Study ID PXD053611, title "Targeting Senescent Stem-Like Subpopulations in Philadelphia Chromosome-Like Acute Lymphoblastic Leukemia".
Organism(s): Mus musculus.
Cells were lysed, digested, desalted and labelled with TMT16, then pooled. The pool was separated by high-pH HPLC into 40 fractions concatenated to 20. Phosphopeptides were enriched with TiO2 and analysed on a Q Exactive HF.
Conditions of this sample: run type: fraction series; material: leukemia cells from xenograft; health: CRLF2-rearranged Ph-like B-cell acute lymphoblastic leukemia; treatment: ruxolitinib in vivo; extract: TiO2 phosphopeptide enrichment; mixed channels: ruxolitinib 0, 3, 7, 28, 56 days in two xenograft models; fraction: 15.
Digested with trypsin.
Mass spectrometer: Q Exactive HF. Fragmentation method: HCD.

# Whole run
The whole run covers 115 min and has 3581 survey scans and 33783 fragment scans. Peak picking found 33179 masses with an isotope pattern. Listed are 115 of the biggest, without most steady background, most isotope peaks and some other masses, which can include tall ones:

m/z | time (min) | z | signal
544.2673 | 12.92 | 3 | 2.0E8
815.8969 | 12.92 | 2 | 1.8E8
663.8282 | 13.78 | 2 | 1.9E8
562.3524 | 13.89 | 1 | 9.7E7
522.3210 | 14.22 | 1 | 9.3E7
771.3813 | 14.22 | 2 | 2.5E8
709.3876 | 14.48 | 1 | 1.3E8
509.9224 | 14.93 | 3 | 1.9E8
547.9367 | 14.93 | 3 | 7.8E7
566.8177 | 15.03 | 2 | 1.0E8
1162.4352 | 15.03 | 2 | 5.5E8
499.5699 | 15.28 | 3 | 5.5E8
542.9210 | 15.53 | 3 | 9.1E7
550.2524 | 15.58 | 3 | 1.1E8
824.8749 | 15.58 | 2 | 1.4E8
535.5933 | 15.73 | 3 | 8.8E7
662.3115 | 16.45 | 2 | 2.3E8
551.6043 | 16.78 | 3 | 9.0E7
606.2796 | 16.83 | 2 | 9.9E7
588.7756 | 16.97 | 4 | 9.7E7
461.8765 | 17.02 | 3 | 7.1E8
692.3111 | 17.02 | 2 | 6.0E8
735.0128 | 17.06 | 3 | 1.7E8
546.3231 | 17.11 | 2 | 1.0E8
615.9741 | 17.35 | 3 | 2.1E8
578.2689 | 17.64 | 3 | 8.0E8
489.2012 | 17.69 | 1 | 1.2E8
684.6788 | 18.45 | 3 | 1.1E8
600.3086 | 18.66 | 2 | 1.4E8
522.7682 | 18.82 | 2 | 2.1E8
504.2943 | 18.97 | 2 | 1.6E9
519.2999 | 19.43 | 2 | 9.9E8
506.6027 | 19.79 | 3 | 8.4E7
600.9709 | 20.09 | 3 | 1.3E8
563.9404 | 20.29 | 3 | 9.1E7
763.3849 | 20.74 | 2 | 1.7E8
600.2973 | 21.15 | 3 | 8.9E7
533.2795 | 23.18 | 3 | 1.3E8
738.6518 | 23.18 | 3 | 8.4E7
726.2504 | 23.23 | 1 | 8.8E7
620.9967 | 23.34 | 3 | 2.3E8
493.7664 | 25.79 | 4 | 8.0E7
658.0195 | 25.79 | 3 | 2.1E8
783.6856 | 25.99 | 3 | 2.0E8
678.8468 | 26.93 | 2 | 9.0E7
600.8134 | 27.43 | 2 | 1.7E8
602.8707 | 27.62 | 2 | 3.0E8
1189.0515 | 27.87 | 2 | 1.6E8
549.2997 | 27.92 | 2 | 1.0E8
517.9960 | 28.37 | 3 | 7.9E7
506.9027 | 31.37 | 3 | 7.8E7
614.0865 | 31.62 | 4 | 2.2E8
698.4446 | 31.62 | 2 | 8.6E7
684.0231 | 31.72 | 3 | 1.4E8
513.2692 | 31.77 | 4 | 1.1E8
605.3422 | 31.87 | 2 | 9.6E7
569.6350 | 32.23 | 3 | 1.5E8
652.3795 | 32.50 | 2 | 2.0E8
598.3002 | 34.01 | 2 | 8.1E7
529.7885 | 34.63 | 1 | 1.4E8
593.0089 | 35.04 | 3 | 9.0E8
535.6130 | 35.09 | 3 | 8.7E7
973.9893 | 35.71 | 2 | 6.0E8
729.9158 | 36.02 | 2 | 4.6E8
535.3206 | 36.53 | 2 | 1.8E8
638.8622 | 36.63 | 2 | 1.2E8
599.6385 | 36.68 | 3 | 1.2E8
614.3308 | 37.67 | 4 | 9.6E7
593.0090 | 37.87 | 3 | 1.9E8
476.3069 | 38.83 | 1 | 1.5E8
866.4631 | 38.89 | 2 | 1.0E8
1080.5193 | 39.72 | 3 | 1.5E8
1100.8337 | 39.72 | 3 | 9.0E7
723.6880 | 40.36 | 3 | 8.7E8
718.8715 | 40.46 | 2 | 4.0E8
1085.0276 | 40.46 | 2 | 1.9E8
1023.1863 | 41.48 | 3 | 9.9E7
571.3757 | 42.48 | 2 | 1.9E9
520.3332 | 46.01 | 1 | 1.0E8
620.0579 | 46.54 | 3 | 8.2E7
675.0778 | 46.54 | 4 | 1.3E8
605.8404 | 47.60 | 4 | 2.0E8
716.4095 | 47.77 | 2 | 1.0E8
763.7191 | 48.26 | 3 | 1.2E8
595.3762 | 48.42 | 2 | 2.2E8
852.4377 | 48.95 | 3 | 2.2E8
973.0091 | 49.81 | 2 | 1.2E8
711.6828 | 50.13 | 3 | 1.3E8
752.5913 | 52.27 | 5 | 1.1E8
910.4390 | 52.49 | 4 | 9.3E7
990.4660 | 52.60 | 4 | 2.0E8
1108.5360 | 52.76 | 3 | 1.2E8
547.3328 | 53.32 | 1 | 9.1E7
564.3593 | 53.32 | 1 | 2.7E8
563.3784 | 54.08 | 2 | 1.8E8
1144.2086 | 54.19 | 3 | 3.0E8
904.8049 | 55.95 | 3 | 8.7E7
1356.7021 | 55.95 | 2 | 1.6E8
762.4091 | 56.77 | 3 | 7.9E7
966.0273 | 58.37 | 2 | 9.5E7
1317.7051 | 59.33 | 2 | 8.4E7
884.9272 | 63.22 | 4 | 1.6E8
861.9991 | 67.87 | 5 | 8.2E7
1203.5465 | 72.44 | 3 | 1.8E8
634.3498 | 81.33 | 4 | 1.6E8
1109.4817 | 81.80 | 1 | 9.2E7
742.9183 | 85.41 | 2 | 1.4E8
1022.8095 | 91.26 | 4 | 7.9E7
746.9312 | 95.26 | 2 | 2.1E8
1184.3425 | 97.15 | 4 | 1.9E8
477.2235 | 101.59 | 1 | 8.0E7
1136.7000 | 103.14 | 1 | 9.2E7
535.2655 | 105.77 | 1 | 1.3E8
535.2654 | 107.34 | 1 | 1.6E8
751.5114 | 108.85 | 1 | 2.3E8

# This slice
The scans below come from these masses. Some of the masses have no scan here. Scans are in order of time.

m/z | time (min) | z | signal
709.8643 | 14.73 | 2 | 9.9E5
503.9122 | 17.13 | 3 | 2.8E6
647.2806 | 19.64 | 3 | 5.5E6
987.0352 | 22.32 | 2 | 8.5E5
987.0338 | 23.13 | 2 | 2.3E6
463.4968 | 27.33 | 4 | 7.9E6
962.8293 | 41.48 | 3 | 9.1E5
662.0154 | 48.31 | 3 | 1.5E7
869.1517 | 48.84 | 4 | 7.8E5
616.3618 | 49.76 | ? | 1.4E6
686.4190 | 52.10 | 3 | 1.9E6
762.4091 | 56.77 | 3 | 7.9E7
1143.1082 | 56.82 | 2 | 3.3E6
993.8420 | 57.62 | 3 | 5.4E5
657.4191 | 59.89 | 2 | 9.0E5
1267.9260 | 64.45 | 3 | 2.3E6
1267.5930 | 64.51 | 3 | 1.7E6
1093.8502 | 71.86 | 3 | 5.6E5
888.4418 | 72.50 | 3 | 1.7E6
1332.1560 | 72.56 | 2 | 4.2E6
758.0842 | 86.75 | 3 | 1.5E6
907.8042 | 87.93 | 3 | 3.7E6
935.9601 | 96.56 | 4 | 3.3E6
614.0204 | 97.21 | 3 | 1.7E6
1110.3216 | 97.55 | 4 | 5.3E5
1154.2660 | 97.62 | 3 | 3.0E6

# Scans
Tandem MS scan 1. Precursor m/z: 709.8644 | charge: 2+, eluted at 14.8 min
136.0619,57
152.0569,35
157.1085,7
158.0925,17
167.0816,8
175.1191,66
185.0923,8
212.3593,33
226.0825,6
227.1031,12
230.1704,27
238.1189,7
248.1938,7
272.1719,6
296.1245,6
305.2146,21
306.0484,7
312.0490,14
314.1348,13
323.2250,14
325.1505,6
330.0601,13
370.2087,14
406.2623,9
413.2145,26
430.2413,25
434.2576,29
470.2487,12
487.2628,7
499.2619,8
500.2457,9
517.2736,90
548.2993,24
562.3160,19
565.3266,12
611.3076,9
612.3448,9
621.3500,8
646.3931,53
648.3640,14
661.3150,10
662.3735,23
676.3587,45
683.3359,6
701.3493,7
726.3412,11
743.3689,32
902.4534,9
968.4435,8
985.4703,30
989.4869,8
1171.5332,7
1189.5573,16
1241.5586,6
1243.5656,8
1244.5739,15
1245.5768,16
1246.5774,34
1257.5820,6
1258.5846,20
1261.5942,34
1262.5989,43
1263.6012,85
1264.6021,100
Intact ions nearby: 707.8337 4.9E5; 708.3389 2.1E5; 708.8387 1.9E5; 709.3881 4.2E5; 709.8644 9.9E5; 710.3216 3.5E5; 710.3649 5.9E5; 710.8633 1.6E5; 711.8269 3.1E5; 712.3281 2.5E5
Peak assignments: y1 (175.1191), y4 (430.2413), y5 (517.2736), y7 (743.3689), y9 (985.4703), b1 (434.2576), b2 (548.2993), b3 (676.3587), b5 (902.4534), b6 (989.4869), y1-H2O (157.1085), y1-NH3 (158.0925), y4-NH3 (413.2145), y5-H2O (499.2619), y5-NH3 (500.2457), y7-NH3 (726.3412), y9-NH3 (968.4435), a1 (406.2623), a3 (648.3640), precursor-NH3^2 (701.3493), internal PES-H2O (296.1245), internal PES (314.1348), intact tag (305.2146)
Peptide: [TMTpro]-ENQPESPSAR, very strong, 99%

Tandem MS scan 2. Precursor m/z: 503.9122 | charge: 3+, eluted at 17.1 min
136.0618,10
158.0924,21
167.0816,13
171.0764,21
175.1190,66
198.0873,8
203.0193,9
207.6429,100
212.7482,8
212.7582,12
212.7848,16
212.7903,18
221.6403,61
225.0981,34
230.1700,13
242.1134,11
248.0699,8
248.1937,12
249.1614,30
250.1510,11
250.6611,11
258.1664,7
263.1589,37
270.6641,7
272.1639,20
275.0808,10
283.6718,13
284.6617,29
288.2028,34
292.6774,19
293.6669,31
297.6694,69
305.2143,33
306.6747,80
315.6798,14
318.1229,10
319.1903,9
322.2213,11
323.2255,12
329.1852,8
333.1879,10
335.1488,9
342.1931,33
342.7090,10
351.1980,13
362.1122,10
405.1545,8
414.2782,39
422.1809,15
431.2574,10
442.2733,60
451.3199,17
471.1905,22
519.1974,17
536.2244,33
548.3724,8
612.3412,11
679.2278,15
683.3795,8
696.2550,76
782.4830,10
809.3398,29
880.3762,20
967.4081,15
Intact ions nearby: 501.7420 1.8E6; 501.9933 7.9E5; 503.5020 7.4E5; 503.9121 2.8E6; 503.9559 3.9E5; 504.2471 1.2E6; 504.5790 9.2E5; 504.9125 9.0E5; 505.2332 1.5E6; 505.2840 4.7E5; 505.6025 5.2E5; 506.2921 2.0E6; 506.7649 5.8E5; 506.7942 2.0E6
Peak assignments: y1 (175.1190), y2 (335.1488), y3 (422.1809), y4 (536.2244), y5 (696.2550), y6 (809.3398), y7 (880.3762), y8 (967.4081), b1 (442.2733), b1^2 (221.6403), b2^2 (272.1639), b3^2 (315.6798), b4^2 (351.1980), y1-NH3 (158.0924), y2-NH3 (318.1229), y3-NH3 (405.1545), y4-NH3 (519.1974), y5-NH3 (679.2278), b2-H2O^2 (263.1589), b3-H2O (612.3412), b3-H2O^2 (306.6747), b4-H2O (683.3795), b4-H2O^2 (342.1931), a1 (414.2782), internal SC[Carbamidomethyl] (248.0699), internal C[Carbamidomethyl]N (275.0808), internal C[Carbamidomethyl]NS (362.1122), intact tag (305.2143)
Peptide: [TMTpro]-HTSALC[Carbamidomethyl]NSC[Carbamidomethyl]R, very strong, 99%

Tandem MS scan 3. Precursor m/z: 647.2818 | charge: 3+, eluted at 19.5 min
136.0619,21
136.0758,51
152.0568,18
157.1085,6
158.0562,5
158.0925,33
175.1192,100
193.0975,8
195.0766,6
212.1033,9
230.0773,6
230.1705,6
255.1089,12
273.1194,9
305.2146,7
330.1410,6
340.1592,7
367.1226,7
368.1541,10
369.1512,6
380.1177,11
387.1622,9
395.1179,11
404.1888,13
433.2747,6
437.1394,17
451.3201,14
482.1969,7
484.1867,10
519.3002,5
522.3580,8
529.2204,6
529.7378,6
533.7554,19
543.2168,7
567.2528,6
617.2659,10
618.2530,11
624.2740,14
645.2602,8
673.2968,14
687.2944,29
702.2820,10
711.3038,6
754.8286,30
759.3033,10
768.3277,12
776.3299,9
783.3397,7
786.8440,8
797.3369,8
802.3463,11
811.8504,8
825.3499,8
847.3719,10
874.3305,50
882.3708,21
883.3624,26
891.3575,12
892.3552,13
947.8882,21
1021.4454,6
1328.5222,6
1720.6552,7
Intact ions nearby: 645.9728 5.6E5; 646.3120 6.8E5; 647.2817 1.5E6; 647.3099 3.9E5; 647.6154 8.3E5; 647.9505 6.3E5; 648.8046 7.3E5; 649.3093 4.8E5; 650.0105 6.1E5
Peak assignments: y1 (175.1192), y4 (404.1888), y5 (567.2528), y6 (624.2740), y8 (768.3277), y9 (825.3499), b13^2 (687.2944), b15^2 (797.3369), b17^2 (883.3624), y1-H2O (157.1085), y1-NH3 (158.0925), y2-NH3 (273.1194), y3-NH3 (330.1410), y4-NH3 (387.1622), internal GGD (230.0773), Imm-Y (136.0758), intact tag (305.2146)
Peptide: [TMTpro]-GGDRGGSGS[Phospho]GSGGYGGDR, weak, 50% or [TMTpro]-GGDRGGS[Phospho]GSGSGGYGGDR, weak, 40%
The peaks do not settle the modification site.

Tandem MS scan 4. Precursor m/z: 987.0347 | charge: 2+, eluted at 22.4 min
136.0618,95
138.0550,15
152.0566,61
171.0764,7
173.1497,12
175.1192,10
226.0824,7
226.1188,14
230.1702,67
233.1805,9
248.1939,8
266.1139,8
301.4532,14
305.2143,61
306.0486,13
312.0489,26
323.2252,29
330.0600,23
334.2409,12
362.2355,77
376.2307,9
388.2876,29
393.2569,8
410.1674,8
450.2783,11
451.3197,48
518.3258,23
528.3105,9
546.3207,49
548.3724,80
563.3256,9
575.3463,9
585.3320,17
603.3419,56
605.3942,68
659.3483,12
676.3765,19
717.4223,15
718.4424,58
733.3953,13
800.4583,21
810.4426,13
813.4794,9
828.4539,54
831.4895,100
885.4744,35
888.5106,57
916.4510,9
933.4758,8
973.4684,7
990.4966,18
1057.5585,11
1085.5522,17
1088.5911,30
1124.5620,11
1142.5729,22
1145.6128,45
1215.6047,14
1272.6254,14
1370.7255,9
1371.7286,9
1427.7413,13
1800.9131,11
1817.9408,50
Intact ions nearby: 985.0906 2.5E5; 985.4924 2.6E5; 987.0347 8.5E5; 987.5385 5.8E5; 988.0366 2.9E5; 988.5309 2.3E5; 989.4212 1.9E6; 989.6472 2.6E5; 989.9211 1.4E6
Peak assignments: y1 (451.3197), y2 (548.3724), y3 (605.3942), y4 (718.4424), y5 (831.4895), y6 (888.5106), y8 (1088.5911), y9 (1145.6128), y11 (1370.7255), y12 (1427.7413), b1 (362.2355), b3 (546.3207), b4 (603.3419), b6 (828.4539), b7 (885.4744), b9 (1085.5522), b10 (1142.5729), b3-H2O (528.3105), b4-H2O (585.3320), b6-H2O (810.4426), b10-H2O (1124.5620), a1 (334.2409), a3 (518.3258), a4 (575.3463), a6 (800.4583), a9 (1057.5585), internal GP[Oxidation] (171.0764), internal PQ (226.1188), intact tag (305.2143), y11 M+1 (1371.7286)
Peptide: [TMTpro]-GPSGPQGP[Oxidation]SGP[Oxidation]P[Oxidation]GPK[TMTpro], moderate, 75%

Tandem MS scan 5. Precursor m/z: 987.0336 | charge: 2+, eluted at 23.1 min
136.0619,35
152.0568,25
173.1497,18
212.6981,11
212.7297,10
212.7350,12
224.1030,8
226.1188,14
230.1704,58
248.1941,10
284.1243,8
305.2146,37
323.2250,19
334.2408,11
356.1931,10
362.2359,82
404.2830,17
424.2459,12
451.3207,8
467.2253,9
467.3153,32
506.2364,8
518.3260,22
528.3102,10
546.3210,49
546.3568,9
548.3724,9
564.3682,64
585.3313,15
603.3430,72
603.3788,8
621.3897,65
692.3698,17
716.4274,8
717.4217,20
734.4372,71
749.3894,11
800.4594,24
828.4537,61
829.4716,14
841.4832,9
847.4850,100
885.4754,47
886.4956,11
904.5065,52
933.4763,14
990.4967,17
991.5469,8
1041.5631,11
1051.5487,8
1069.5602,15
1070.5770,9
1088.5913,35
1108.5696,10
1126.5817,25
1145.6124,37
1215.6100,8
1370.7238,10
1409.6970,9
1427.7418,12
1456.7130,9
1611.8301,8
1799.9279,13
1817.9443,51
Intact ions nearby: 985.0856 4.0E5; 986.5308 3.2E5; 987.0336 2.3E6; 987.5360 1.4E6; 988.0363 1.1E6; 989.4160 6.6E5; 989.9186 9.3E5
Peak assignments: y1 (451.3207), y2 (564.3682), y3 (621.3897), y4 (734.4372), y5 (847.4850), y6 (904.5065), y7 (991.5469), y8 (1088.5913), y9 (1145.6124), y11 (1370.7238), y12 (1427.7418), y14 (1611.8301), b1 (362.2359), b3 (546.3210), b4 (603.3430), b6 (828.4537), b7 (885.4754), b9 (1069.5602), b10 (1126.5817), b13 (1409.6970), y2-H2O (546.3568), y3-H2O (603.3788), y4-H2O (716.4274), y8-H2O (1070.5770), b3-H2O (528.3102), b4-H2O (585.3313), b9-H2O (1051.5487), b10-H2O (1108.5696), a1 (334.2408), a3 (518.3260), a6 (800.4594), a9 (1041.5631), internal PQ (226.1188), internal GP[Oxidation]P[Oxidation] (284.1243), internal PSGPQ (467.2253), intact tag (305.2146)
Peptide: [TMTpro]-GPSGPQGPSGP[Oxidation]P[Oxidation]GP[Oxidation]K[TMTpro], strong, 90%

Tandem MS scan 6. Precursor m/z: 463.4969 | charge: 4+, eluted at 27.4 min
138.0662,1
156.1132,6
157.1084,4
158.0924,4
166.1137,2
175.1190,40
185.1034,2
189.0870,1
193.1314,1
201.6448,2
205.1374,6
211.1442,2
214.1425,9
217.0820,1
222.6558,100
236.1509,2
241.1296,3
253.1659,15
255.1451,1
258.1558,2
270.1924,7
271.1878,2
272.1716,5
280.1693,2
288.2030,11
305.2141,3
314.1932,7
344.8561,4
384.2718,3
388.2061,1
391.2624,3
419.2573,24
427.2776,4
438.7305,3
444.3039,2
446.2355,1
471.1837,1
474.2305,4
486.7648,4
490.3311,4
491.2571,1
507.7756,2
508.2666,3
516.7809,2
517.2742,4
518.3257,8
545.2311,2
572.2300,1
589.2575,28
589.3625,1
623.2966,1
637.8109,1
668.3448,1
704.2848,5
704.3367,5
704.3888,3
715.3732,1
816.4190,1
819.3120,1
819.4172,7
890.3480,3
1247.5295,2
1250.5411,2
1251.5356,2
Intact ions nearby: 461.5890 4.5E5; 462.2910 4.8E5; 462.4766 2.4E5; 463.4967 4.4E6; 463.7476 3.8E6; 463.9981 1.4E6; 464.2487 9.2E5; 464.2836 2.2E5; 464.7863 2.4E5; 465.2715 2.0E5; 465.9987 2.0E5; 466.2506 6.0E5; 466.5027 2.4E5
Peak assignments: y1 (175.1190), y2^2 (166.1137), y3 (444.3039), y3^2 (222.6558), y4^2 (280.1693), y6^2 (388.2061), y8^2 (516.7809), y8^3 (344.8561), b1 (419.2573), b2 (518.3257), b3 (589.3625), b4 (704.3888), b5 (819.4172), b10^2 (704.3367), y1-H2O (157.1084), y1-NH3 (158.0924), y2-NH3 (314.1932), y3-NH3 (427.2776), y3-NH3^2 (214.1425), y8-H2O^2 (507.7756), y8-NH3^2 (508.2666), y10-NH3^2 (623.2966), a1 (391.2624), a2 (490.3311), internal DT-CO (189.0870), internal DT (217.0820), internal TR (258.1558), internal LR (270.1924), internal TRSE (474.2305), intact tag (305.2141)
Peptide: [TMTpro]-NVADDTRSEDLRR, very strong, 99%

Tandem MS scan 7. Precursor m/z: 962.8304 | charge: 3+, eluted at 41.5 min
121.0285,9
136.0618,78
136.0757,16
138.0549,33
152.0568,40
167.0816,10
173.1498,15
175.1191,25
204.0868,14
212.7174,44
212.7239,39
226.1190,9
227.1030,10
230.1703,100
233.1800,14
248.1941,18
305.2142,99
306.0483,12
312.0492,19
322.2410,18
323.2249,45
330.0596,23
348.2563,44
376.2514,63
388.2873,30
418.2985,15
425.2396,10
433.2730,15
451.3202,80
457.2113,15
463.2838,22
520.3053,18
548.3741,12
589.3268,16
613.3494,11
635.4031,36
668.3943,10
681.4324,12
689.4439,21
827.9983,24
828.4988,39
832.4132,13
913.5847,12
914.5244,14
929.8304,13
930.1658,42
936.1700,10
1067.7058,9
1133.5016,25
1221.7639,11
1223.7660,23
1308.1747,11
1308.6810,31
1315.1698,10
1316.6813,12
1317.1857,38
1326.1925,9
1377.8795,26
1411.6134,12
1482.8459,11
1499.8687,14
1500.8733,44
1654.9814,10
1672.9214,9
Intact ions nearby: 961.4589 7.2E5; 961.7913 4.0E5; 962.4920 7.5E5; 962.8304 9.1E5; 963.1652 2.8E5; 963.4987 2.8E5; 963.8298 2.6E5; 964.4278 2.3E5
Peak assignments: y1 (451.3202), y3 (635.4031), y4 (1067.7058), y7 (1377.8795), y7^2 (689.4439), y9 (1654.9814), y9^2 (827.9983), b1 (376.2514), b2 (463.2838), b3 (520.3053), b4-H3PO4 (589.3268), b6-H3PO4 (832.4132), b9-H3PO4 (1133.5016), a1 (348.2563), precursor-H3PO4^3 (929.8304), Imm-Y (136.0757), intact tag (305.2142), y9^2 M+1 (828.4988), precursor-H3PO4^3 M+1 (930.1658)
Peptide: [TMTpro]-ASGS[Phospho]ENEGDYNPGRK[TMTpro]PSK[TMTpro] at M+1, strong, 95%

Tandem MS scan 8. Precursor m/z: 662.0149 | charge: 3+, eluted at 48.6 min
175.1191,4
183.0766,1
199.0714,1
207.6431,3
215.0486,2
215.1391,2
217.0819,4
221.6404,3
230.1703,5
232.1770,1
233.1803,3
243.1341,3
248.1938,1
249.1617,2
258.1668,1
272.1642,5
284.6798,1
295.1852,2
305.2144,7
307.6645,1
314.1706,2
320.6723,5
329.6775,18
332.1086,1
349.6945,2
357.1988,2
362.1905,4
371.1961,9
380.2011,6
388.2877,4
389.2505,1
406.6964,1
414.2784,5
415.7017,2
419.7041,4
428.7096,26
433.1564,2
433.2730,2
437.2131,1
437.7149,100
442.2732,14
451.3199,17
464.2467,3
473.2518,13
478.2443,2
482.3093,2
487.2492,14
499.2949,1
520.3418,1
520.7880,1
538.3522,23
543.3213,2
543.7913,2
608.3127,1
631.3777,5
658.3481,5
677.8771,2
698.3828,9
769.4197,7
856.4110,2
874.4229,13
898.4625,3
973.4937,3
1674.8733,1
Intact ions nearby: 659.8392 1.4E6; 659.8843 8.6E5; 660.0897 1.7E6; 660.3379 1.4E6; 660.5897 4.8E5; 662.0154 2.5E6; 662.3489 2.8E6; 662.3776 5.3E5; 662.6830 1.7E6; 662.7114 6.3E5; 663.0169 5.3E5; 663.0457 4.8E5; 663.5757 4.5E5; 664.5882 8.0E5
Peak assignments: y1 (451.3199), y2 (538.3522), y3 (698.3828), y3^2 (349.6945), y4 (769.4197), y5 (898.4625), b1 (442.2732), b1^2 (221.6404), b2 (543.3213), b2^2 (272.1642), b3 (658.3481), b3^2 (329.6775), b4^2 (380.2011), b5 (874.4229), b5^2 (437.7149), b6 (973.4937), b6^2 (487.2492), b7^2 (543.7913), b8^2 (608.3127), y2-H2O (520.3418), b3-H2O^2 (320.6723), b4-H2O^2 (371.1961), b5-H2O (856.4110), b5-H2O^2 (428.7096), b6-H2O^2 (478.2443), a1 (414.2784), internal TD-H2O (199.0714), internal LE-CO (215.1391), internal TD (217.0819), internal LE (243.1341), internal LEA (314.1706), internal DTD (332.1086), internal TDTD (433.1564), intact tag (305.2144)
Peptide: [TMTpro]-HTDTDVLEAC[Carbamidomethyl]SK[TMTpro], very strong, 99%

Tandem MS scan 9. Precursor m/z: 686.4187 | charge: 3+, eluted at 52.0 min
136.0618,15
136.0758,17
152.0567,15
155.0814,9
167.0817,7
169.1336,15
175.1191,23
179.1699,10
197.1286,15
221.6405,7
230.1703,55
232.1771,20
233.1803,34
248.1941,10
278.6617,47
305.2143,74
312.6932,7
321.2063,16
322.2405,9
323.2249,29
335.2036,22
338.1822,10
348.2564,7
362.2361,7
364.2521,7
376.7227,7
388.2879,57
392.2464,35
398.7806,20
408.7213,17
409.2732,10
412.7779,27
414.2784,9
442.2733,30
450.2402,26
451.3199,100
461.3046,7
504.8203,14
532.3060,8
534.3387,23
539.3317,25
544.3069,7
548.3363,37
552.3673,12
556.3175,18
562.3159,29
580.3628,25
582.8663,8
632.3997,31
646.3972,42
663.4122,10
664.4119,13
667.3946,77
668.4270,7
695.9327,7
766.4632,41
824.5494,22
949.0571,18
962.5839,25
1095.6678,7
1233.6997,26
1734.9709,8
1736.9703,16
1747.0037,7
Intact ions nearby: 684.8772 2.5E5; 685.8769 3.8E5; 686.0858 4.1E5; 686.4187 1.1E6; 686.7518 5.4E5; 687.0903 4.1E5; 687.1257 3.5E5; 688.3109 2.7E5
Peak assignments: y1 (451.3199), y2 (580.3628), y3 (667.3946), y4 (766.4632), y6 (962.5839), y9 (1233.6997), b1 (392.2464), b2 (824.5494), b2^2 (412.7779), b3^2 (461.3046), b4^2 (504.8203), b5 (1095.6678), b5^2 (548.3363), b7^2 (646.3972), b8^2 (695.9327), b5-H2O^2 (539.3317), a1 (364.2521), intact tag (305.2143)
Peptide: [TMTpro]-SK[TMTpro]PSSPVVSEK[TMTpro], very strong, 99%

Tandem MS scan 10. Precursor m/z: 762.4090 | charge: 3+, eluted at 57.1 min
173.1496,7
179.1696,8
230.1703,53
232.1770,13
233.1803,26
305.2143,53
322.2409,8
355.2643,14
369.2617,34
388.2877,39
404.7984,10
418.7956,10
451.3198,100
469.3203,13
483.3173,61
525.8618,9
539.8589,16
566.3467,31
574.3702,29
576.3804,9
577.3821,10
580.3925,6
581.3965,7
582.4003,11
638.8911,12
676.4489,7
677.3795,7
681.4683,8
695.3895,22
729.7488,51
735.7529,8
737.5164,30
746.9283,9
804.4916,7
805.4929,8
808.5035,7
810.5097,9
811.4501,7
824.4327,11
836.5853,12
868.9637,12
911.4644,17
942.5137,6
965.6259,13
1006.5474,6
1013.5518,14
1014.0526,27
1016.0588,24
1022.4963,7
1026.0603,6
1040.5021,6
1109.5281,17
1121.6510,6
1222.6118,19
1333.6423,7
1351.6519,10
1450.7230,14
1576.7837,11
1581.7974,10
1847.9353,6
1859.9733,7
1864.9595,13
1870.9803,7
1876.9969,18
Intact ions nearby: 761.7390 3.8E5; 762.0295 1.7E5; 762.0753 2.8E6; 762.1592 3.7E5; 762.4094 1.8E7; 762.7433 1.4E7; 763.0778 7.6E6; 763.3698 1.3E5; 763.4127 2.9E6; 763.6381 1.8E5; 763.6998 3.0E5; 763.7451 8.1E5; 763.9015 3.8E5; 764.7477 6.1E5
Peak assignments: y1 (451.3198), y2 (566.3467), y3 (695.3895), y4 (824.4327), y5 (911.4644), y6 (1040.5021), b1 (737.5164), b1^2 (369.2617), b2 (836.5853), b2^2 (418.7956), b3 (965.6259), b3^2 (483.3173), b4^2 (539.8589), y3-H2O (677.3795), y6-H2O (1022.4963), y7-H3PO4 (1109.5281), y8-H3PO4 (1222.6118), y9-H3PO4 (1351.6519), y10-H3PO4 (1450.7230), b5-H3PO4^2 (574.3702), b6-H3PO4^2 (638.8911), b8-H3PO4^2 (746.9283), b9-H3PO4^2 (811.4501), b10-H3PO4^2 (868.9637), precursor-H3PO4^3 (729.7488), intact tag (305.2143)
Peptide: [TMTpro]-K[TMTpro]VELS[Phospho]ESEEDK[TMTpro], very strong, 99%

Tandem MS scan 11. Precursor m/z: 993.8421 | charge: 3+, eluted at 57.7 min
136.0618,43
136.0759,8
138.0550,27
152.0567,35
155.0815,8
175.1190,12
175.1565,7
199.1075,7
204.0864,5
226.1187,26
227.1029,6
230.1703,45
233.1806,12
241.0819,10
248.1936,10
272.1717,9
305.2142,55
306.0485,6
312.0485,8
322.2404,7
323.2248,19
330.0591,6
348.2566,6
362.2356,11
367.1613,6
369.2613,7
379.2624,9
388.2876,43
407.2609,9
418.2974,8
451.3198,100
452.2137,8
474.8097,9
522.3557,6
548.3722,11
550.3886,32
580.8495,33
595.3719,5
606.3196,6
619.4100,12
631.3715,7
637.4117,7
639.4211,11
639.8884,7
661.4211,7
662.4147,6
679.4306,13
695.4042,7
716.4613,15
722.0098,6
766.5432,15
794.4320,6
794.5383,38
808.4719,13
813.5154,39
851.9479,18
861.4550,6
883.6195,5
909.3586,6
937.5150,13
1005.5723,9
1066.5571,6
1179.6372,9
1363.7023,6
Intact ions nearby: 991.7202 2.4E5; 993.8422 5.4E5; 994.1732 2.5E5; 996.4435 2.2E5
Peak assignments: y1 (451.3198), y2 (550.3886), y3 (679.4306), y4 (808.4719), y5 (937.5150), y6 (1066.5571), y7 (1179.6372), b1 (362.2356), b2 (794.5383), b4^2 (474.8097), b6^2 (580.8495), b7^2 (631.3715), b8^2 (695.4042), y3-H2O (661.4211), b10-H3PO4^2 (794.4320), b11-H3PO4^2 (851.9479), a2 (766.5432), internal PGPD (367.1613), intact tag (305.2142)
Peptide: [TMTpro]-GK[TMTpro]PGPDTQS[Phospho]EDIEEEEVK[TMTpro], very strong, 98%

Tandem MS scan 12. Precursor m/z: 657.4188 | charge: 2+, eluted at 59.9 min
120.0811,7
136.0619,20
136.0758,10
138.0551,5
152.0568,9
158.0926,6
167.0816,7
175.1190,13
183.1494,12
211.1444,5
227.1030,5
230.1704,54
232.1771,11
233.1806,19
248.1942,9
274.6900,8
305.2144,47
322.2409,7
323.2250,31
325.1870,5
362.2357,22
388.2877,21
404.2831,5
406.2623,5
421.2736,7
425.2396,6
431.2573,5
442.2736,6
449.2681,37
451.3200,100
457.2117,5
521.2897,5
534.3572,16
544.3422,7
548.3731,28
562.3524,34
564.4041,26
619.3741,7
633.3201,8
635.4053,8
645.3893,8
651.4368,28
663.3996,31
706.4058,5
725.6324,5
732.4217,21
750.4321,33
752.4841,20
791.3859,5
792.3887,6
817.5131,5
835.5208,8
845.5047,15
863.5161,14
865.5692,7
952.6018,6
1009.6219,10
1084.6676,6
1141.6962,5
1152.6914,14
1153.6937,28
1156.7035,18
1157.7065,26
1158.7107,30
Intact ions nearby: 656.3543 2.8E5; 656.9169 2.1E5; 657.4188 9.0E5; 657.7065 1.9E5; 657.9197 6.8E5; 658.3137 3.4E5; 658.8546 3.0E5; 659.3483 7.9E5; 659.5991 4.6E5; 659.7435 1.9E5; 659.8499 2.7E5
Peak assignments: y1 (451.3200), y2 (564.4041), y3 (651.4368), y4 (752.4841), y5 (865.5692), y6 (952.6018), b1 (362.2357), b2 (449.2681), b3 (562.3524), b4 (663.3996), b5 (750.4321), b6 (863.5161), b2-H2O (431.2573), b3-H2O (544.3422), b4-H2O (645.3893), b5-H2O (732.4217), b6-H2O (845.5047), a2 (421.2736), a3 (534.3572), a4 (635.4053), a6 (835.5208), intact tag (305.2144)
Peptide: [TMTpro]-GSLTSLK[TMTpro], very strong, 99%

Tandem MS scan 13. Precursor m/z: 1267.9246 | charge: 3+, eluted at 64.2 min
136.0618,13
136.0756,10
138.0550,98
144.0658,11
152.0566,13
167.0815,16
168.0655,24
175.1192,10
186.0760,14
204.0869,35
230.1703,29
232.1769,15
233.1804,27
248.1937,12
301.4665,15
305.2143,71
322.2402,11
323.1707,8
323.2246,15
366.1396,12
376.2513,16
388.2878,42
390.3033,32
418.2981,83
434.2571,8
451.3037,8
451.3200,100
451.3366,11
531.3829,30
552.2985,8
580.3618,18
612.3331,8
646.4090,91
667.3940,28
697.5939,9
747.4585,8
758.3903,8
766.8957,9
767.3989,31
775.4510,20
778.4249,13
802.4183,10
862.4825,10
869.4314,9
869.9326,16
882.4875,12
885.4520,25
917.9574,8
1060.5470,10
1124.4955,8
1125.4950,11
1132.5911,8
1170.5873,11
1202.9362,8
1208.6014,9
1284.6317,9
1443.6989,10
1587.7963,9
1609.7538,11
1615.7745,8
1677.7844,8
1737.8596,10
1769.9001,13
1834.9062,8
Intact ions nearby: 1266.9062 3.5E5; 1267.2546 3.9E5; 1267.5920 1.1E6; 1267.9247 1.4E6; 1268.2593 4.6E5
Peak assignments: y1 (451.3200), y2 (580.3618), y3 (667.3940), y5 (882.4875), y8 (1170.5873), y9 (1284.6317), y14 (1737.8596), y14^2 (869.4314), y15 (1834.9062), y15^2 (917.9574), b1 (418.2981), b2 (531.3829), b3 (646.4090), b4 (775.4510), b5 (862.4825), y4-NH3 (778.4249), b7-H3PO4 (1060.5470), b12-H3PO4^2 (766.8957), b13-H3PO4^2 (802.4183), a1 (390.3033), a4 (747.4585), intact tag (305.2143), b12-H3PO4^2 M+1 (767.3989), y14^2 M+1 (869.9326)
Peptide: [TMTpro]-LLDESES[Phospho]AASSRAPS[Phospho]PPPTASNSSNSQSEK[TMTpro] at M+2, moderate, 70% or [TMTpro]-LLDESESAAS[Phospho]SRAPS[Phospho]PPPTASNSSNSQSEK[TMTpro] at M+2, very weak, 10% or [TMTpro]-LLDESESAASS[Phospho]RAPS[Phospho]PPPTASNSSNSQSEK[TMTpro] at M+2, very weak, 10%
The peaks do not settle the modification site.

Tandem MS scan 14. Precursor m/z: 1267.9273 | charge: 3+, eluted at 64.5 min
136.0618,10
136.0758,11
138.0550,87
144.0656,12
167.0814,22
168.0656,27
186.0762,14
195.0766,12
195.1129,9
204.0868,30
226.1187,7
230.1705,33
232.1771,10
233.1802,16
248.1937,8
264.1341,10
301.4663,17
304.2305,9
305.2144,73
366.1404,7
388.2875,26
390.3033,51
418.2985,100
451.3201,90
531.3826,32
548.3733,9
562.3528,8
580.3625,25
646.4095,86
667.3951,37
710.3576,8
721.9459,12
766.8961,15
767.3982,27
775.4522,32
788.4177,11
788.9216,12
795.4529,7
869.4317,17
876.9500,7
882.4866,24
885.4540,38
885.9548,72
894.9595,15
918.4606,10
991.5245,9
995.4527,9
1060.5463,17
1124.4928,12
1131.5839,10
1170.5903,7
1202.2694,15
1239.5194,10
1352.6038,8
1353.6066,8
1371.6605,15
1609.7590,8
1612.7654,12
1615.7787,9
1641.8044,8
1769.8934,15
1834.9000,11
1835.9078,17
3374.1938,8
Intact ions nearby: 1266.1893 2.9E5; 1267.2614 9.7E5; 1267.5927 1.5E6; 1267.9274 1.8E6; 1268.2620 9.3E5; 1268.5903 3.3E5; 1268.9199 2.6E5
Peak assignments: y1 (451.3201), y2 (580.3625), y3 (667.3951), y4 (795.4529), y5 (882.4866), y8 (1170.5903), y10 (1371.6605), y14^2 (869.4317), y15 (1834.9000), b1 (418.2985), b2 (531.3826), b3 (646.4095), b4 (775.4522), b6 (991.5245), y2-H2O (562.3528), b7-H3PO4 (1060.5463), b8-H3PO4 (1131.5839), b12-H2O (1612.7654), b12-H3PO4^2 (766.8961), a1 (390.3033), internal PP (195.1129), intact tag (305.2144), b12-H3PO4^2 M+1 (767.3982), y15 M+1 (1835.9078)
Peptide: [TMTpro]-LLDESES[Phospho]AASSRAPS[Phospho]PPPTASNSSNSQSEK[TMTpro] at M+2, moderate, 75% or [TMTpro]-LLDESESAAS[Phospho]SRAPS[Phospho]PPPTASNSSNSQSEK[TMTpro] at M+2, very weak, 15%
The peaks do not settle the modification site.

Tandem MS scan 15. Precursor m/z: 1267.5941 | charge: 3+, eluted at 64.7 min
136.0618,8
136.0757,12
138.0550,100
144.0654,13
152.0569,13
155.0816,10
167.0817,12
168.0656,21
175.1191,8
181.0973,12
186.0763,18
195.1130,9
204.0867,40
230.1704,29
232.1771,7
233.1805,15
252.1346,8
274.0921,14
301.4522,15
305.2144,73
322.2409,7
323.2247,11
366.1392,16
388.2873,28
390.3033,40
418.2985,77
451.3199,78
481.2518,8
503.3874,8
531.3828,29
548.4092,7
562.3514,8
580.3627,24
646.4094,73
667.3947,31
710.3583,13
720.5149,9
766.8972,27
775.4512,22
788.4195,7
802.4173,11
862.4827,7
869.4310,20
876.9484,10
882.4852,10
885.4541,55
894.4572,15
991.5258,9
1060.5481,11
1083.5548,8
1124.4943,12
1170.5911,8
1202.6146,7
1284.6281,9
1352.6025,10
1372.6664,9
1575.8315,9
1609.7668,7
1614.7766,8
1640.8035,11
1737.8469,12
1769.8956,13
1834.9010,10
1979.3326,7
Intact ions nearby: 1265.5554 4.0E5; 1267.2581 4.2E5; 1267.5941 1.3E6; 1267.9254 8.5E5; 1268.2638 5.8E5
Peak assignments: y1 (451.3199), y2 (580.3627), y3 (667.3947), y5 (882.4852), y7 (1083.5548), y8 (1170.5911), y9 (1284.6281), y13 (1640.8035), y14 (1737.8469), y14^2 (869.4310), y15 (1834.9010), b1 (418.2985), b2 (531.3828), b3 (646.4094), b4 (775.4512), b5 (862.4827), b6 (991.5258), y2-H2O (562.3514), b7-H3PO4 (1060.5481), b9-H3PO4 (1202.6146), b12-H3PO4^2 (766.8972), b13-H3PO4^2 (802.4173), a1 (390.3033), a2 (503.3874), internal PP (195.1130), intact tag (305.2144)
Peptide: [TMTpro]-LLDESES[Phospho]AASSRAPS[Phospho]PPPTASNSSNSQSEK[TMTpro] at M+1, strong, 90%

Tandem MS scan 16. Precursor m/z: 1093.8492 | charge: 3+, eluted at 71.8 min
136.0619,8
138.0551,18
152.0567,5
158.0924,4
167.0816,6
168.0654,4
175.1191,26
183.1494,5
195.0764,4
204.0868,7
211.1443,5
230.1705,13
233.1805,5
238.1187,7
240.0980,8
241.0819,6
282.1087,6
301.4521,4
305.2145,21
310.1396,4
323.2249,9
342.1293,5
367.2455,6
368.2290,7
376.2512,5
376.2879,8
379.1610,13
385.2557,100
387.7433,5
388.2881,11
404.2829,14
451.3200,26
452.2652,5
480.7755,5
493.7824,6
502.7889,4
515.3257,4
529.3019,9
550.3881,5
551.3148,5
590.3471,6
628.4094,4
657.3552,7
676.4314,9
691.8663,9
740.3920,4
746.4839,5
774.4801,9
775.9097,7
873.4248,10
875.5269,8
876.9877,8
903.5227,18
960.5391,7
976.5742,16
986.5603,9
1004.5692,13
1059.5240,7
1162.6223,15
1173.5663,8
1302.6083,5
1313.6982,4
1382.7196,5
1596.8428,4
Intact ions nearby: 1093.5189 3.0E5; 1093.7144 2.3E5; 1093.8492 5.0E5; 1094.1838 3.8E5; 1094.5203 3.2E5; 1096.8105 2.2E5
Peak assignments: y1 (175.1191), y3 (385.2557), y7 (873.4248), y9 (1059.5240), y10 (1173.5663), y11 (1302.6083), b3^2 (323.2249), b4 (774.4801), b4^2 (387.7433), b5 (903.5227), b5^2 (452.2652), b6 (1004.5692), b6^2 (502.7889), b7^2 (551.3148), b9 (1313.6982), b9^2 (657.3552), y1-NH3 (158.0924), y3-H2O (367.2455), y3-NH3 (368.2290), b2-NH3 (515.3257), b3-NH3 (628.4094), b6-H2O (986.5603), b6-H2O^2 (493.7824), b10-H3PO4 (1382.7196), b10-H3PO4^2 (691.8663), b11-H3PO4^2 (740.3920), b12-H3PO4^2 (775.9097), a4 (746.4839), a5 (875.5269), a6 (976.5742), internal PL-CO (183.1494), internal PL (211.1443), internal PPD (310.1396), intact tag (305.2145)
Peptide: [TMTpro]-RALEETPPDS[Phospho]PAAEQENSVNC[Carbamidomethyl]VDPLR at M+1, strong, 90%

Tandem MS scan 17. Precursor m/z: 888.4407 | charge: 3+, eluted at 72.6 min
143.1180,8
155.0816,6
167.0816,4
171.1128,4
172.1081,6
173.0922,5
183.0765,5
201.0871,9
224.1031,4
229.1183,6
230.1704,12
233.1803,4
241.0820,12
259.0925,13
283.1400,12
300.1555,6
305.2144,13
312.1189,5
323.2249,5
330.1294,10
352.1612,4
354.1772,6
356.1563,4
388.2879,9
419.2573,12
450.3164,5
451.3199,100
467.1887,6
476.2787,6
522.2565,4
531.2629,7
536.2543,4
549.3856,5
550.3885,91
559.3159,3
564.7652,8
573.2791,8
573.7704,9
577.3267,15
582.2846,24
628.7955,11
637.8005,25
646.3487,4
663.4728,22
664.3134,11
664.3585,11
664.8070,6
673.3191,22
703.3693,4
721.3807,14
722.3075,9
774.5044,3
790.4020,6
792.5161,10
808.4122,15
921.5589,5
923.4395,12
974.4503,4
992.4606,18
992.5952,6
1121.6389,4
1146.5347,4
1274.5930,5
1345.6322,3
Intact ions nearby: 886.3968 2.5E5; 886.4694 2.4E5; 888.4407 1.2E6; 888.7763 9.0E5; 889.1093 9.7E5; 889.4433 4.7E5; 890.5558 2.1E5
Peak assignments: y1 (451.3199), y2 (550.3885), y3 (663.4728), y4 (792.5161), y5 (921.5589), y6 (992.5952), y7 (1121.6389), b1 (419.2573), b2 (476.2787), b3 (577.3267), b4 (664.3585), b5 (721.3807), b6 (808.4122), b7 (923.4395), y4-H2O (774.5044), b3-H2O (559.3159), b4-H2O (646.3487), b5-H2O (703.3693), b6-H2O (790.4020), b8-H3PO4 (992.4606), b10-H3PO4 (1146.5347), b11-H3PO4 (1274.5930), b12-H3PO4 (1345.6322), internal AV-CO (143.1180), internal PG (155.0816), internal AV (171.1128), internal EA-CO (173.0922), internal EA-H2O (183.0765), internal EA (201.0871), internal VE (229.1183), internal EE-H2O (241.0820), internal EE (259.0925), internal PGQ (283.1400), internal AVE (300.1555), internal EAE-H2O (312.1189), internal EAE (330.1294), internal PGQA (354.1772), internal PGQAVE (582.2846), intact tag (305.2144)
Peptide: [TMTpro]-NGTSGSDS[Phospho]PGQAVEAEEIVK[TMTpro], very strong, 99%

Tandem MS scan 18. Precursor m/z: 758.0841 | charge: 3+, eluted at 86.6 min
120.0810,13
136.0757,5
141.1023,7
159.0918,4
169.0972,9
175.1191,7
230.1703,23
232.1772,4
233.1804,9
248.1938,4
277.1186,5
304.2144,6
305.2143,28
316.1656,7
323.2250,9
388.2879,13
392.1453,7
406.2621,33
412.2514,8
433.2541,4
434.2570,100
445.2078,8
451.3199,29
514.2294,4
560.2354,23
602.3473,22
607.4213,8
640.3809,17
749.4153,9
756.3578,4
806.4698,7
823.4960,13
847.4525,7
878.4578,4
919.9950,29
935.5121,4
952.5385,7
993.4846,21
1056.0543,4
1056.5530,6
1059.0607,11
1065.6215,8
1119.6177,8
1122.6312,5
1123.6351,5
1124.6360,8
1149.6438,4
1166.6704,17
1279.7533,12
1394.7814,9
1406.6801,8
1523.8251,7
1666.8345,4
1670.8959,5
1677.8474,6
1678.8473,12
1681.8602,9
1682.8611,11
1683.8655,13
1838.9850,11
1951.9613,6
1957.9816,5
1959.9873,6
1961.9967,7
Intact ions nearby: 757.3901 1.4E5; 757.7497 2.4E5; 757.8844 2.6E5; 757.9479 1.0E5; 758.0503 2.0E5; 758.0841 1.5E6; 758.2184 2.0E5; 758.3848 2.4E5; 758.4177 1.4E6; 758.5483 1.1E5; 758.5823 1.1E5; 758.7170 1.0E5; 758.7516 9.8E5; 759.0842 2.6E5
Peak assignments: y1 (451.3199), y2 (607.4213), y2^2 (304.2144), y4 (823.4960), y4^2 (412.2514), y5 (952.5385), y6 (1065.6215), y7 (1166.6704), y8 (1279.7533), y8^2 (640.3809), y9 (1394.7814), y10 (1523.8251), y11 (1670.8959), y13 (1838.9850), y13^2 (919.9950), b1 (434.2570), b3 (602.3473), b4 (749.4153), b5 (878.4578), b6 (993.4846), y4-NH3 (806.4698), y5-NH3 (935.5121), y7-NH3 (1149.6438), a1 (406.2621), internal PA-CO (141.1023), internal PA (169.0972), internal FE (277.1186), internal PAF (316.1656), internal FED (392.1453), internal PAFE (445.2078), internal PAFED (560.2354), Imm-F (120.0810), intact tag (305.2143)
Peptide: [TMTpro]-EPAFEDITLESERK[TMTpro], very strong, 99%

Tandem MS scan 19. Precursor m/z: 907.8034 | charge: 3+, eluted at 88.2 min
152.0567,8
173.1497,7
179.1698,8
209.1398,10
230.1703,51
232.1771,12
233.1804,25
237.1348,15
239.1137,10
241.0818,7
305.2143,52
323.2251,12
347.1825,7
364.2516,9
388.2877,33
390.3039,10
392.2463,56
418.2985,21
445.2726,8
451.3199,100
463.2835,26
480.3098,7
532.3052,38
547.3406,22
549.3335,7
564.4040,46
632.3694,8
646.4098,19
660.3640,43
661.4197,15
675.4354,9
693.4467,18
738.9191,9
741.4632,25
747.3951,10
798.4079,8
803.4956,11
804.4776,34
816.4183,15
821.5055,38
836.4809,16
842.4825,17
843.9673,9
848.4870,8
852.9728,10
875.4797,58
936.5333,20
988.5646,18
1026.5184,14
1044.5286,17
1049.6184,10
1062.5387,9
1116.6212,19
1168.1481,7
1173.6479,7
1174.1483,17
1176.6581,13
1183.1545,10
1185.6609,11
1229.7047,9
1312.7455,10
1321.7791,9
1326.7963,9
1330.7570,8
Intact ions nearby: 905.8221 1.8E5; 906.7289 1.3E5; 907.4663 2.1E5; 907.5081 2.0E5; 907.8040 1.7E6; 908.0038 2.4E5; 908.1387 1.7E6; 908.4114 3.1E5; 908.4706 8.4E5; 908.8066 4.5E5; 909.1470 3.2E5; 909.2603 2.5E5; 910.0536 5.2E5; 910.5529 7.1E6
Peak assignments: y1 (451.3199), y2 (564.4040), y3 (693.4467), y4 (821.5055), y5 (936.5333), y6 (1049.6184), y7^2 (741.4632), b1 (392.2463), b2 (463.2835), y3-H2O (675.4354), y4-H2O (803.4956), y4-NH3 (804.4776), b2-H2O (445.2726), b3-H3PO4 (532.3052), b4-H3PO4 (660.3640), b5-H3PO4 (747.3951), a1 (364.2516), internal LDK[TMTpro] (661.4197), intact tag (305.2143)
Peptide: [TMTpro]-SAS[Phospho]QSS[Phospho]LDK[TMTpro]LDQELK[TMTpro], strong, 85% or [TMTpro]-SASQS[Phospho]S[Phospho]LDK[TMTpro]LDQELK[TMTpro], very weak, 10%
The peaks do not settle the modification site.

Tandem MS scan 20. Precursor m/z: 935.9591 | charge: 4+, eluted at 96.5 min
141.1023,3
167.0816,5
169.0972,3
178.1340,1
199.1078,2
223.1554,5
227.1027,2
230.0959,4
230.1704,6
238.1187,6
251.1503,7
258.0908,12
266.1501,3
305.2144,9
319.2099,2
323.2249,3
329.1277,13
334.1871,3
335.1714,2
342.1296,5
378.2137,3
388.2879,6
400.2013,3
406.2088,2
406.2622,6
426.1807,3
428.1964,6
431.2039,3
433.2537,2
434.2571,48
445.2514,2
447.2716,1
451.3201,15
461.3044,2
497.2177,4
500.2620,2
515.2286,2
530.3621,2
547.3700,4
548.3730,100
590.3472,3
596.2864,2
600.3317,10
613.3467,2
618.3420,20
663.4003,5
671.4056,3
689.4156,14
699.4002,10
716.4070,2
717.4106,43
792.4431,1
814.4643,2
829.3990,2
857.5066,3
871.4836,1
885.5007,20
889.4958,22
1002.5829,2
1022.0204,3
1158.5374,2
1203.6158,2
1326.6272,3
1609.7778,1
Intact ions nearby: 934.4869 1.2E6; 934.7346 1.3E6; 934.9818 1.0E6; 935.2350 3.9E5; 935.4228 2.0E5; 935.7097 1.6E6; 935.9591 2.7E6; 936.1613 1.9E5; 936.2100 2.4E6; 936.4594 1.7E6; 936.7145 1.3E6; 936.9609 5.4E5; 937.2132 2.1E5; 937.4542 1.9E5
Peak assignments: y1 (451.3201), y2 (548.3730), y3 (663.4003), y4 (792.4431), y5 (889.4958), y5^2 (445.2514), y6 (1002.5829), b1 (434.2571), b3 (618.3420), b4 (717.4106), b5 (814.4643), b6 (885.5007), y2-H2O (530.3621), y5-H2O (871.4836), b3-H2O (600.3317), b4-H2O (699.4002), b17-H3PO4^2 (1022.0204), a1 (406.2622), a3 (590.3472), a4 (689.4156), a6 (857.5066), internal PA-CO (141.1023), internal PA (169.0972), internal PE-CO (199.1078), internal HL-CO (223.1554), internal PE (227.1027), internal PC[Carbamidomethyl]-CO (230.0959), internal HL (251.1503), internal PC[Carbamidomethyl] (258.0908), internal PAP (266.1501), internal APC[Carbamidomethyl] (329.1277), internal PVH (334.1871), internal PED (342.1296), internal PAPC[Carbamidomethyl] (426.1807), internal PC[Carbamidomethyl]AV (428.1964), internal PVHL (447.2716), internal PAPC[Carbamidomethyl]A (497.2177), internal PC[Carbamidomethyl]AVS (515.2286), internal PAPC[Carbamidomethyl]AV (596.2864), intact tag (305.2144)
Peptide: [TMTpro]-EPSVPAPC[Carbamidomethyl]AVSAAFERS[Phospho]PS[Phospho]PVHLPEDPK[TMTpro] at M+1, moderate, 65% or [TMTpro]-EPSVPAPC[Carbamidomethyl]AVS[Phospho]AAFERSPS[Phospho]PVHLPEDPK[TMTpro] at M+1, very weak, 15% or [TMTpro]-EPSVPAPC[Carbamidomethyl]AVS[Phospho]AAFERS[Phospho]PSPVHLPEDPK[TMTpro] at M+1, very weak, 10%
The peaks do not settle the modification site.

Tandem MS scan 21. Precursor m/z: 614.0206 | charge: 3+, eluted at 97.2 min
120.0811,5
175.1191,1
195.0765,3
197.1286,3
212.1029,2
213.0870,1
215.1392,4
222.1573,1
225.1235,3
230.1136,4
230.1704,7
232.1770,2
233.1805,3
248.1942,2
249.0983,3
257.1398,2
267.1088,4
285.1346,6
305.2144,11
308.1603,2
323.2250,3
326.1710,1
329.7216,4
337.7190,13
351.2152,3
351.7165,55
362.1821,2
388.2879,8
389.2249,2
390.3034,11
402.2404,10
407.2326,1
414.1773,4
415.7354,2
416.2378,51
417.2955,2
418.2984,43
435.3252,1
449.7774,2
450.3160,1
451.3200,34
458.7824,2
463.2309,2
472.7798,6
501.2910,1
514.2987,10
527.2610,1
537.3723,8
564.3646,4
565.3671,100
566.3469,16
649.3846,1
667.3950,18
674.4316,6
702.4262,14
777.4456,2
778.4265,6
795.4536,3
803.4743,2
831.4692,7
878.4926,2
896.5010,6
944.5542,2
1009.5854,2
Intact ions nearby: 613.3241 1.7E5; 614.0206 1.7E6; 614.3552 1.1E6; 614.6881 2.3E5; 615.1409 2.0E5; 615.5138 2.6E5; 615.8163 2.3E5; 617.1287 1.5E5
Peak assignments: y1 (451.3200), y2 (566.3469), y3 (667.3950), y4 (795.4536), y5 (896.5010), y6 (1009.5854), b1 (418.2984), b2 (565.3671), b3 (702.4262), b3^2 (351.7165), b4 (831.4692), b4^2 (416.2378), b5 (944.5542), b5^2 (472.7798), y3-H2O (649.3846), y4-H2O (777.4456), y4-NH3 (778.4265), y4-H2O^2 (389.2249), y5-H2O (878.4926), b4-H2O^2 (407.2326), b6-H2O^2 (514.2987), a1 (390.3034), a2 (537.3723), a3 (674.4316), a4 (803.4743), internal LT-H2O (197.1286), internal TQ-H2O (212.1029), internal LT (215.1392), internal TQ (230.1136), internal HE-H2O (249.0983), internal FH-CO (257.1398), internal HE (267.1088), internal FH (285.1346), internal FHE (414.1773), internal FHEL (527.2610), Imm-F (120.0811), intact tag (305.2144)
Peptide: [TMTpro]-IFHELTQTDK[TMTpro], very strong, 99%

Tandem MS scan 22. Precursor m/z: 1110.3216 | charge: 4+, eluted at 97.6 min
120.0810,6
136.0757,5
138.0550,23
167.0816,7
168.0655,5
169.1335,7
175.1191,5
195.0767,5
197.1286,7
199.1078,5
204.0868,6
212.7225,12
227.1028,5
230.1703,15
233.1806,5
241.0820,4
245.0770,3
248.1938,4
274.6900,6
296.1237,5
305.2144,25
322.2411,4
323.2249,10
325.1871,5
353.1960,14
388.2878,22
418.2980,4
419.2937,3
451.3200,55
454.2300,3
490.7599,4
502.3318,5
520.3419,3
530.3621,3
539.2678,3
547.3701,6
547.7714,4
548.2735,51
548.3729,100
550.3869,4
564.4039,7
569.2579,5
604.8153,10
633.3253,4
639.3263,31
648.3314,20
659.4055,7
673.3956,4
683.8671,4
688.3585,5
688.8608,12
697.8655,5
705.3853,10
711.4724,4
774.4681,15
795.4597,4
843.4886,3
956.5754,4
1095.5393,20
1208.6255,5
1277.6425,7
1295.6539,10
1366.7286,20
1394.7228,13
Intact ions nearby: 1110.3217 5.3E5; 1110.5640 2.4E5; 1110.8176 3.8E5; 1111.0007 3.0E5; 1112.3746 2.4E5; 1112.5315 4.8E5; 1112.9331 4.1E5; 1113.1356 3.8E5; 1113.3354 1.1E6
Peak assignments: y1 (451.3200), y2 (548.3729), y2^2 (274.6900), y4 (774.4681), b3 (705.3853), b3^2 (353.1960), b5^2 (490.7599), b6 (1095.5393), b6^2 (548.2735), b7 (1208.6255), b7^2 (604.8153), b8 (1295.6539), b8^2 (648.3314), b9 (1394.7228), b9^2 (697.8655), y2-H2O (530.3621), y3-H2O (659.4055), y5-H3PO4 (843.4886), y6-H3PO4 (956.5754), b3-NH3 (688.3585), b6-H2O^2 (539.2678), b8-H2O (1277.6425), b8-H2O^2 (639.3263), b9-H2O^2 (688.8608), a9 (1366.7286), internal VP-CO (169.1335), internal VP (197.1286), internal PE-CO (199.1078), internal PE (227.1028), internal ED (245.0770), internal PVQ (325.1871), internal PVQE (454.2300), internal SK[TMTpro]-H2O (502.3318), internal SK[TMTpro] (520.3419), internal PVQED (569.2579), Imm-F (120.0810), intact tag (305.2144)
Peptide: [TMTpro]-REDFQDISVPVQEDELSK[TMTpro]VEESSEIS[Phospho]PEPK[TMTpro], strong, 85%

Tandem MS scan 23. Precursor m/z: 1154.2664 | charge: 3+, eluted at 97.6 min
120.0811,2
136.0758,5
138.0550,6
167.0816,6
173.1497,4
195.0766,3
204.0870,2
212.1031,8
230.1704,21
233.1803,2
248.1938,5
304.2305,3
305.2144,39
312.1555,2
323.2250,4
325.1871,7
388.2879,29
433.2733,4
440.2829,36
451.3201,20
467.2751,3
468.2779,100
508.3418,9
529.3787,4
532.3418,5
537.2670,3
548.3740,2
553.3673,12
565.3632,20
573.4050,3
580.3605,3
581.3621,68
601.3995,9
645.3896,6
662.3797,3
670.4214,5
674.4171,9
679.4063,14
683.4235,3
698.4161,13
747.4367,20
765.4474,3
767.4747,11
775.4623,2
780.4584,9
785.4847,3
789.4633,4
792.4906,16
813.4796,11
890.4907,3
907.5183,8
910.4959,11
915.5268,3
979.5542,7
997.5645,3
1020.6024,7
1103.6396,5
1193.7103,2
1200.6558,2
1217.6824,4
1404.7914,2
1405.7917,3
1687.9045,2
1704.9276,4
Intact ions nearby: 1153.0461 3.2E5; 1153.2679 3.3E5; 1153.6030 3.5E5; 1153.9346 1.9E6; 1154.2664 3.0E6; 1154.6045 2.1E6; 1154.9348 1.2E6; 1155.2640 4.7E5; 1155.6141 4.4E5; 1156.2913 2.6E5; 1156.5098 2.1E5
Peak assignments: y1 (451.3201), y2 (508.3418), y3 (565.3632), y4 (679.4063), y5 (792.4906), y6 (907.5183), y7 (1020.6024), b1 (468.2779), b2 (581.3621), y4-NH3 (662.3797), y5-NH3 (775.4623), y6-NH3 (890.4907), y8-H3PO4 (1103.6396), y9-H3PO4 (1217.6824), y13-H3PO4 (1704.9276), b4-H3PO4 (747.4367), b6-H3PO4 (915.5268), b7-H3PO4^2 (674.4171), b9-H3PO4^2 (780.4584), a1 (440.2829), a2 (553.3673), internal PN (212.1031), internal PNL (325.1871), internal PDPNL (537.2670), internal PAK[TMTpro] (601.3995), internal K[TMTpro]PD (645.3896), internal PAK[TMTpro]PD (813.4796), Imm-Y (136.0758), intact tag (305.2144)
Peptide: [TMTpro]-YLPS[Phospho]PAK[TMTpro]PDPNLYNT[Phospho]LDLNGGK[TMTpro] at M+1, very strong, 98%

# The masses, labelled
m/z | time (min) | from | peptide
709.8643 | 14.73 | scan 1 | [TMTpro]-ENQPESPSAR
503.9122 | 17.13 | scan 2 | [TMTpro]-HTSALC[Carbamidomethyl]NSC[Carbamidomethyl]R
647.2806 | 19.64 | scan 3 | [TMTpro]-GGDRGGSGS[Phospho]GSGGYGGDR (site uncertain)
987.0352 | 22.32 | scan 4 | [TMTpro]-GPSGPQGP[Oxidation]SGP[Oxidation]P[Oxidation]GPK[TMTpro] (uncertain)
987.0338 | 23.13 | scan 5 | [TMTpro]-GPSGPQGPSGP[Oxidation]P[Oxidation]GP[Oxidation]K[TMTpro]
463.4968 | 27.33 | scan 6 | [TMTpro]-NVADDTRSEDLRR
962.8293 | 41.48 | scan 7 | [TMTpro]-ASGS[Phospho]ENEGDYNPGRK[TMTpro]PSK[TMTpro] at M+1
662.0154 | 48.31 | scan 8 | [TMTpro]-HTDTDVLEAC[Carbamidomethyl]SK[TMTpro]
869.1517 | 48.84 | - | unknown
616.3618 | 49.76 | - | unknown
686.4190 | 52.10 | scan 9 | [TMTpro]-SK[TMTpro]PSSPVVSEK[TMTpro]
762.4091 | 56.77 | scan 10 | [TMTpro]-K[TMTpro]VELS[Phospho]ESEEDK[TMTpro]
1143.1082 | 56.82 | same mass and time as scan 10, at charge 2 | [TMTpro]-K[TMTpro]VELS[Phospho]ESEEDK[TMTpro]
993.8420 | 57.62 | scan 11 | [TMTpro]-GK[TMTpro]PGPDTQS[Phospho]EDIEEEEVK[TMTpro]
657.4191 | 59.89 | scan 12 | [TMTpro]-GSLTSLK[TMTpro]
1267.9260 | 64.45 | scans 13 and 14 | [TMTpro]-LLDESES[Phospho]AASSRAPS[Phospho]PPPTASNSSNSQSEK[TMTpro] at M+2 (site uncertain)
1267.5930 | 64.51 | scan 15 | [TMTpro]-LLDESES[Phospho]AASSRAPS[Phospho]PPPTASNSSNSQSEK[TMTpro] at M+1
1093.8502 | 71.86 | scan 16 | [TMTpro]-RALEETPPDS[Phospho]PAAEQENSVNC[Carbamidomethyl]VDPLR at M+1
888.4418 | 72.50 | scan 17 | [TMTpro]-NGTSGSDS[Phospho]PGQAVEAEEIVK[TMTpro]
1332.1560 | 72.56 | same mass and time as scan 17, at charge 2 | [TMTpro]-NGTSGSDS[Phospho]PGQAVEAEEIVK[TMTpro]
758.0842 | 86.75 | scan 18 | [TMTpro]-EPAFEDITLESERK[TMTpro]
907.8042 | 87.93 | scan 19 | [TMTpro]-SAS[Phospho]QSS[Phospho]LDK[TMTpro]LDQELK[TMTpro] (site uncertain)
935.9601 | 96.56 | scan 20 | [TMTpro]-EPSVPAPC[Carbamidomethyl]AVSAAFERS[Phospho]PS[Phospho]PVHLPEDPK[TMTpro] at M+1 (site uncertain)
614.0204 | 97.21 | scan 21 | [TMTpro]-IFHELTQTDK[TMTpro]
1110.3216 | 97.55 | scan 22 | [TMTpro]-REDFQDISVPVQEDELSK[TMTpro]VEESSEIS[Phospho]PEPK[TMTpro]
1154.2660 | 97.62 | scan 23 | [TMTpro]-YLPS[Phospho]PAK[TMTpro]PDPNLYNT[Phospho]LDLNGGK[TMTpro] at M+1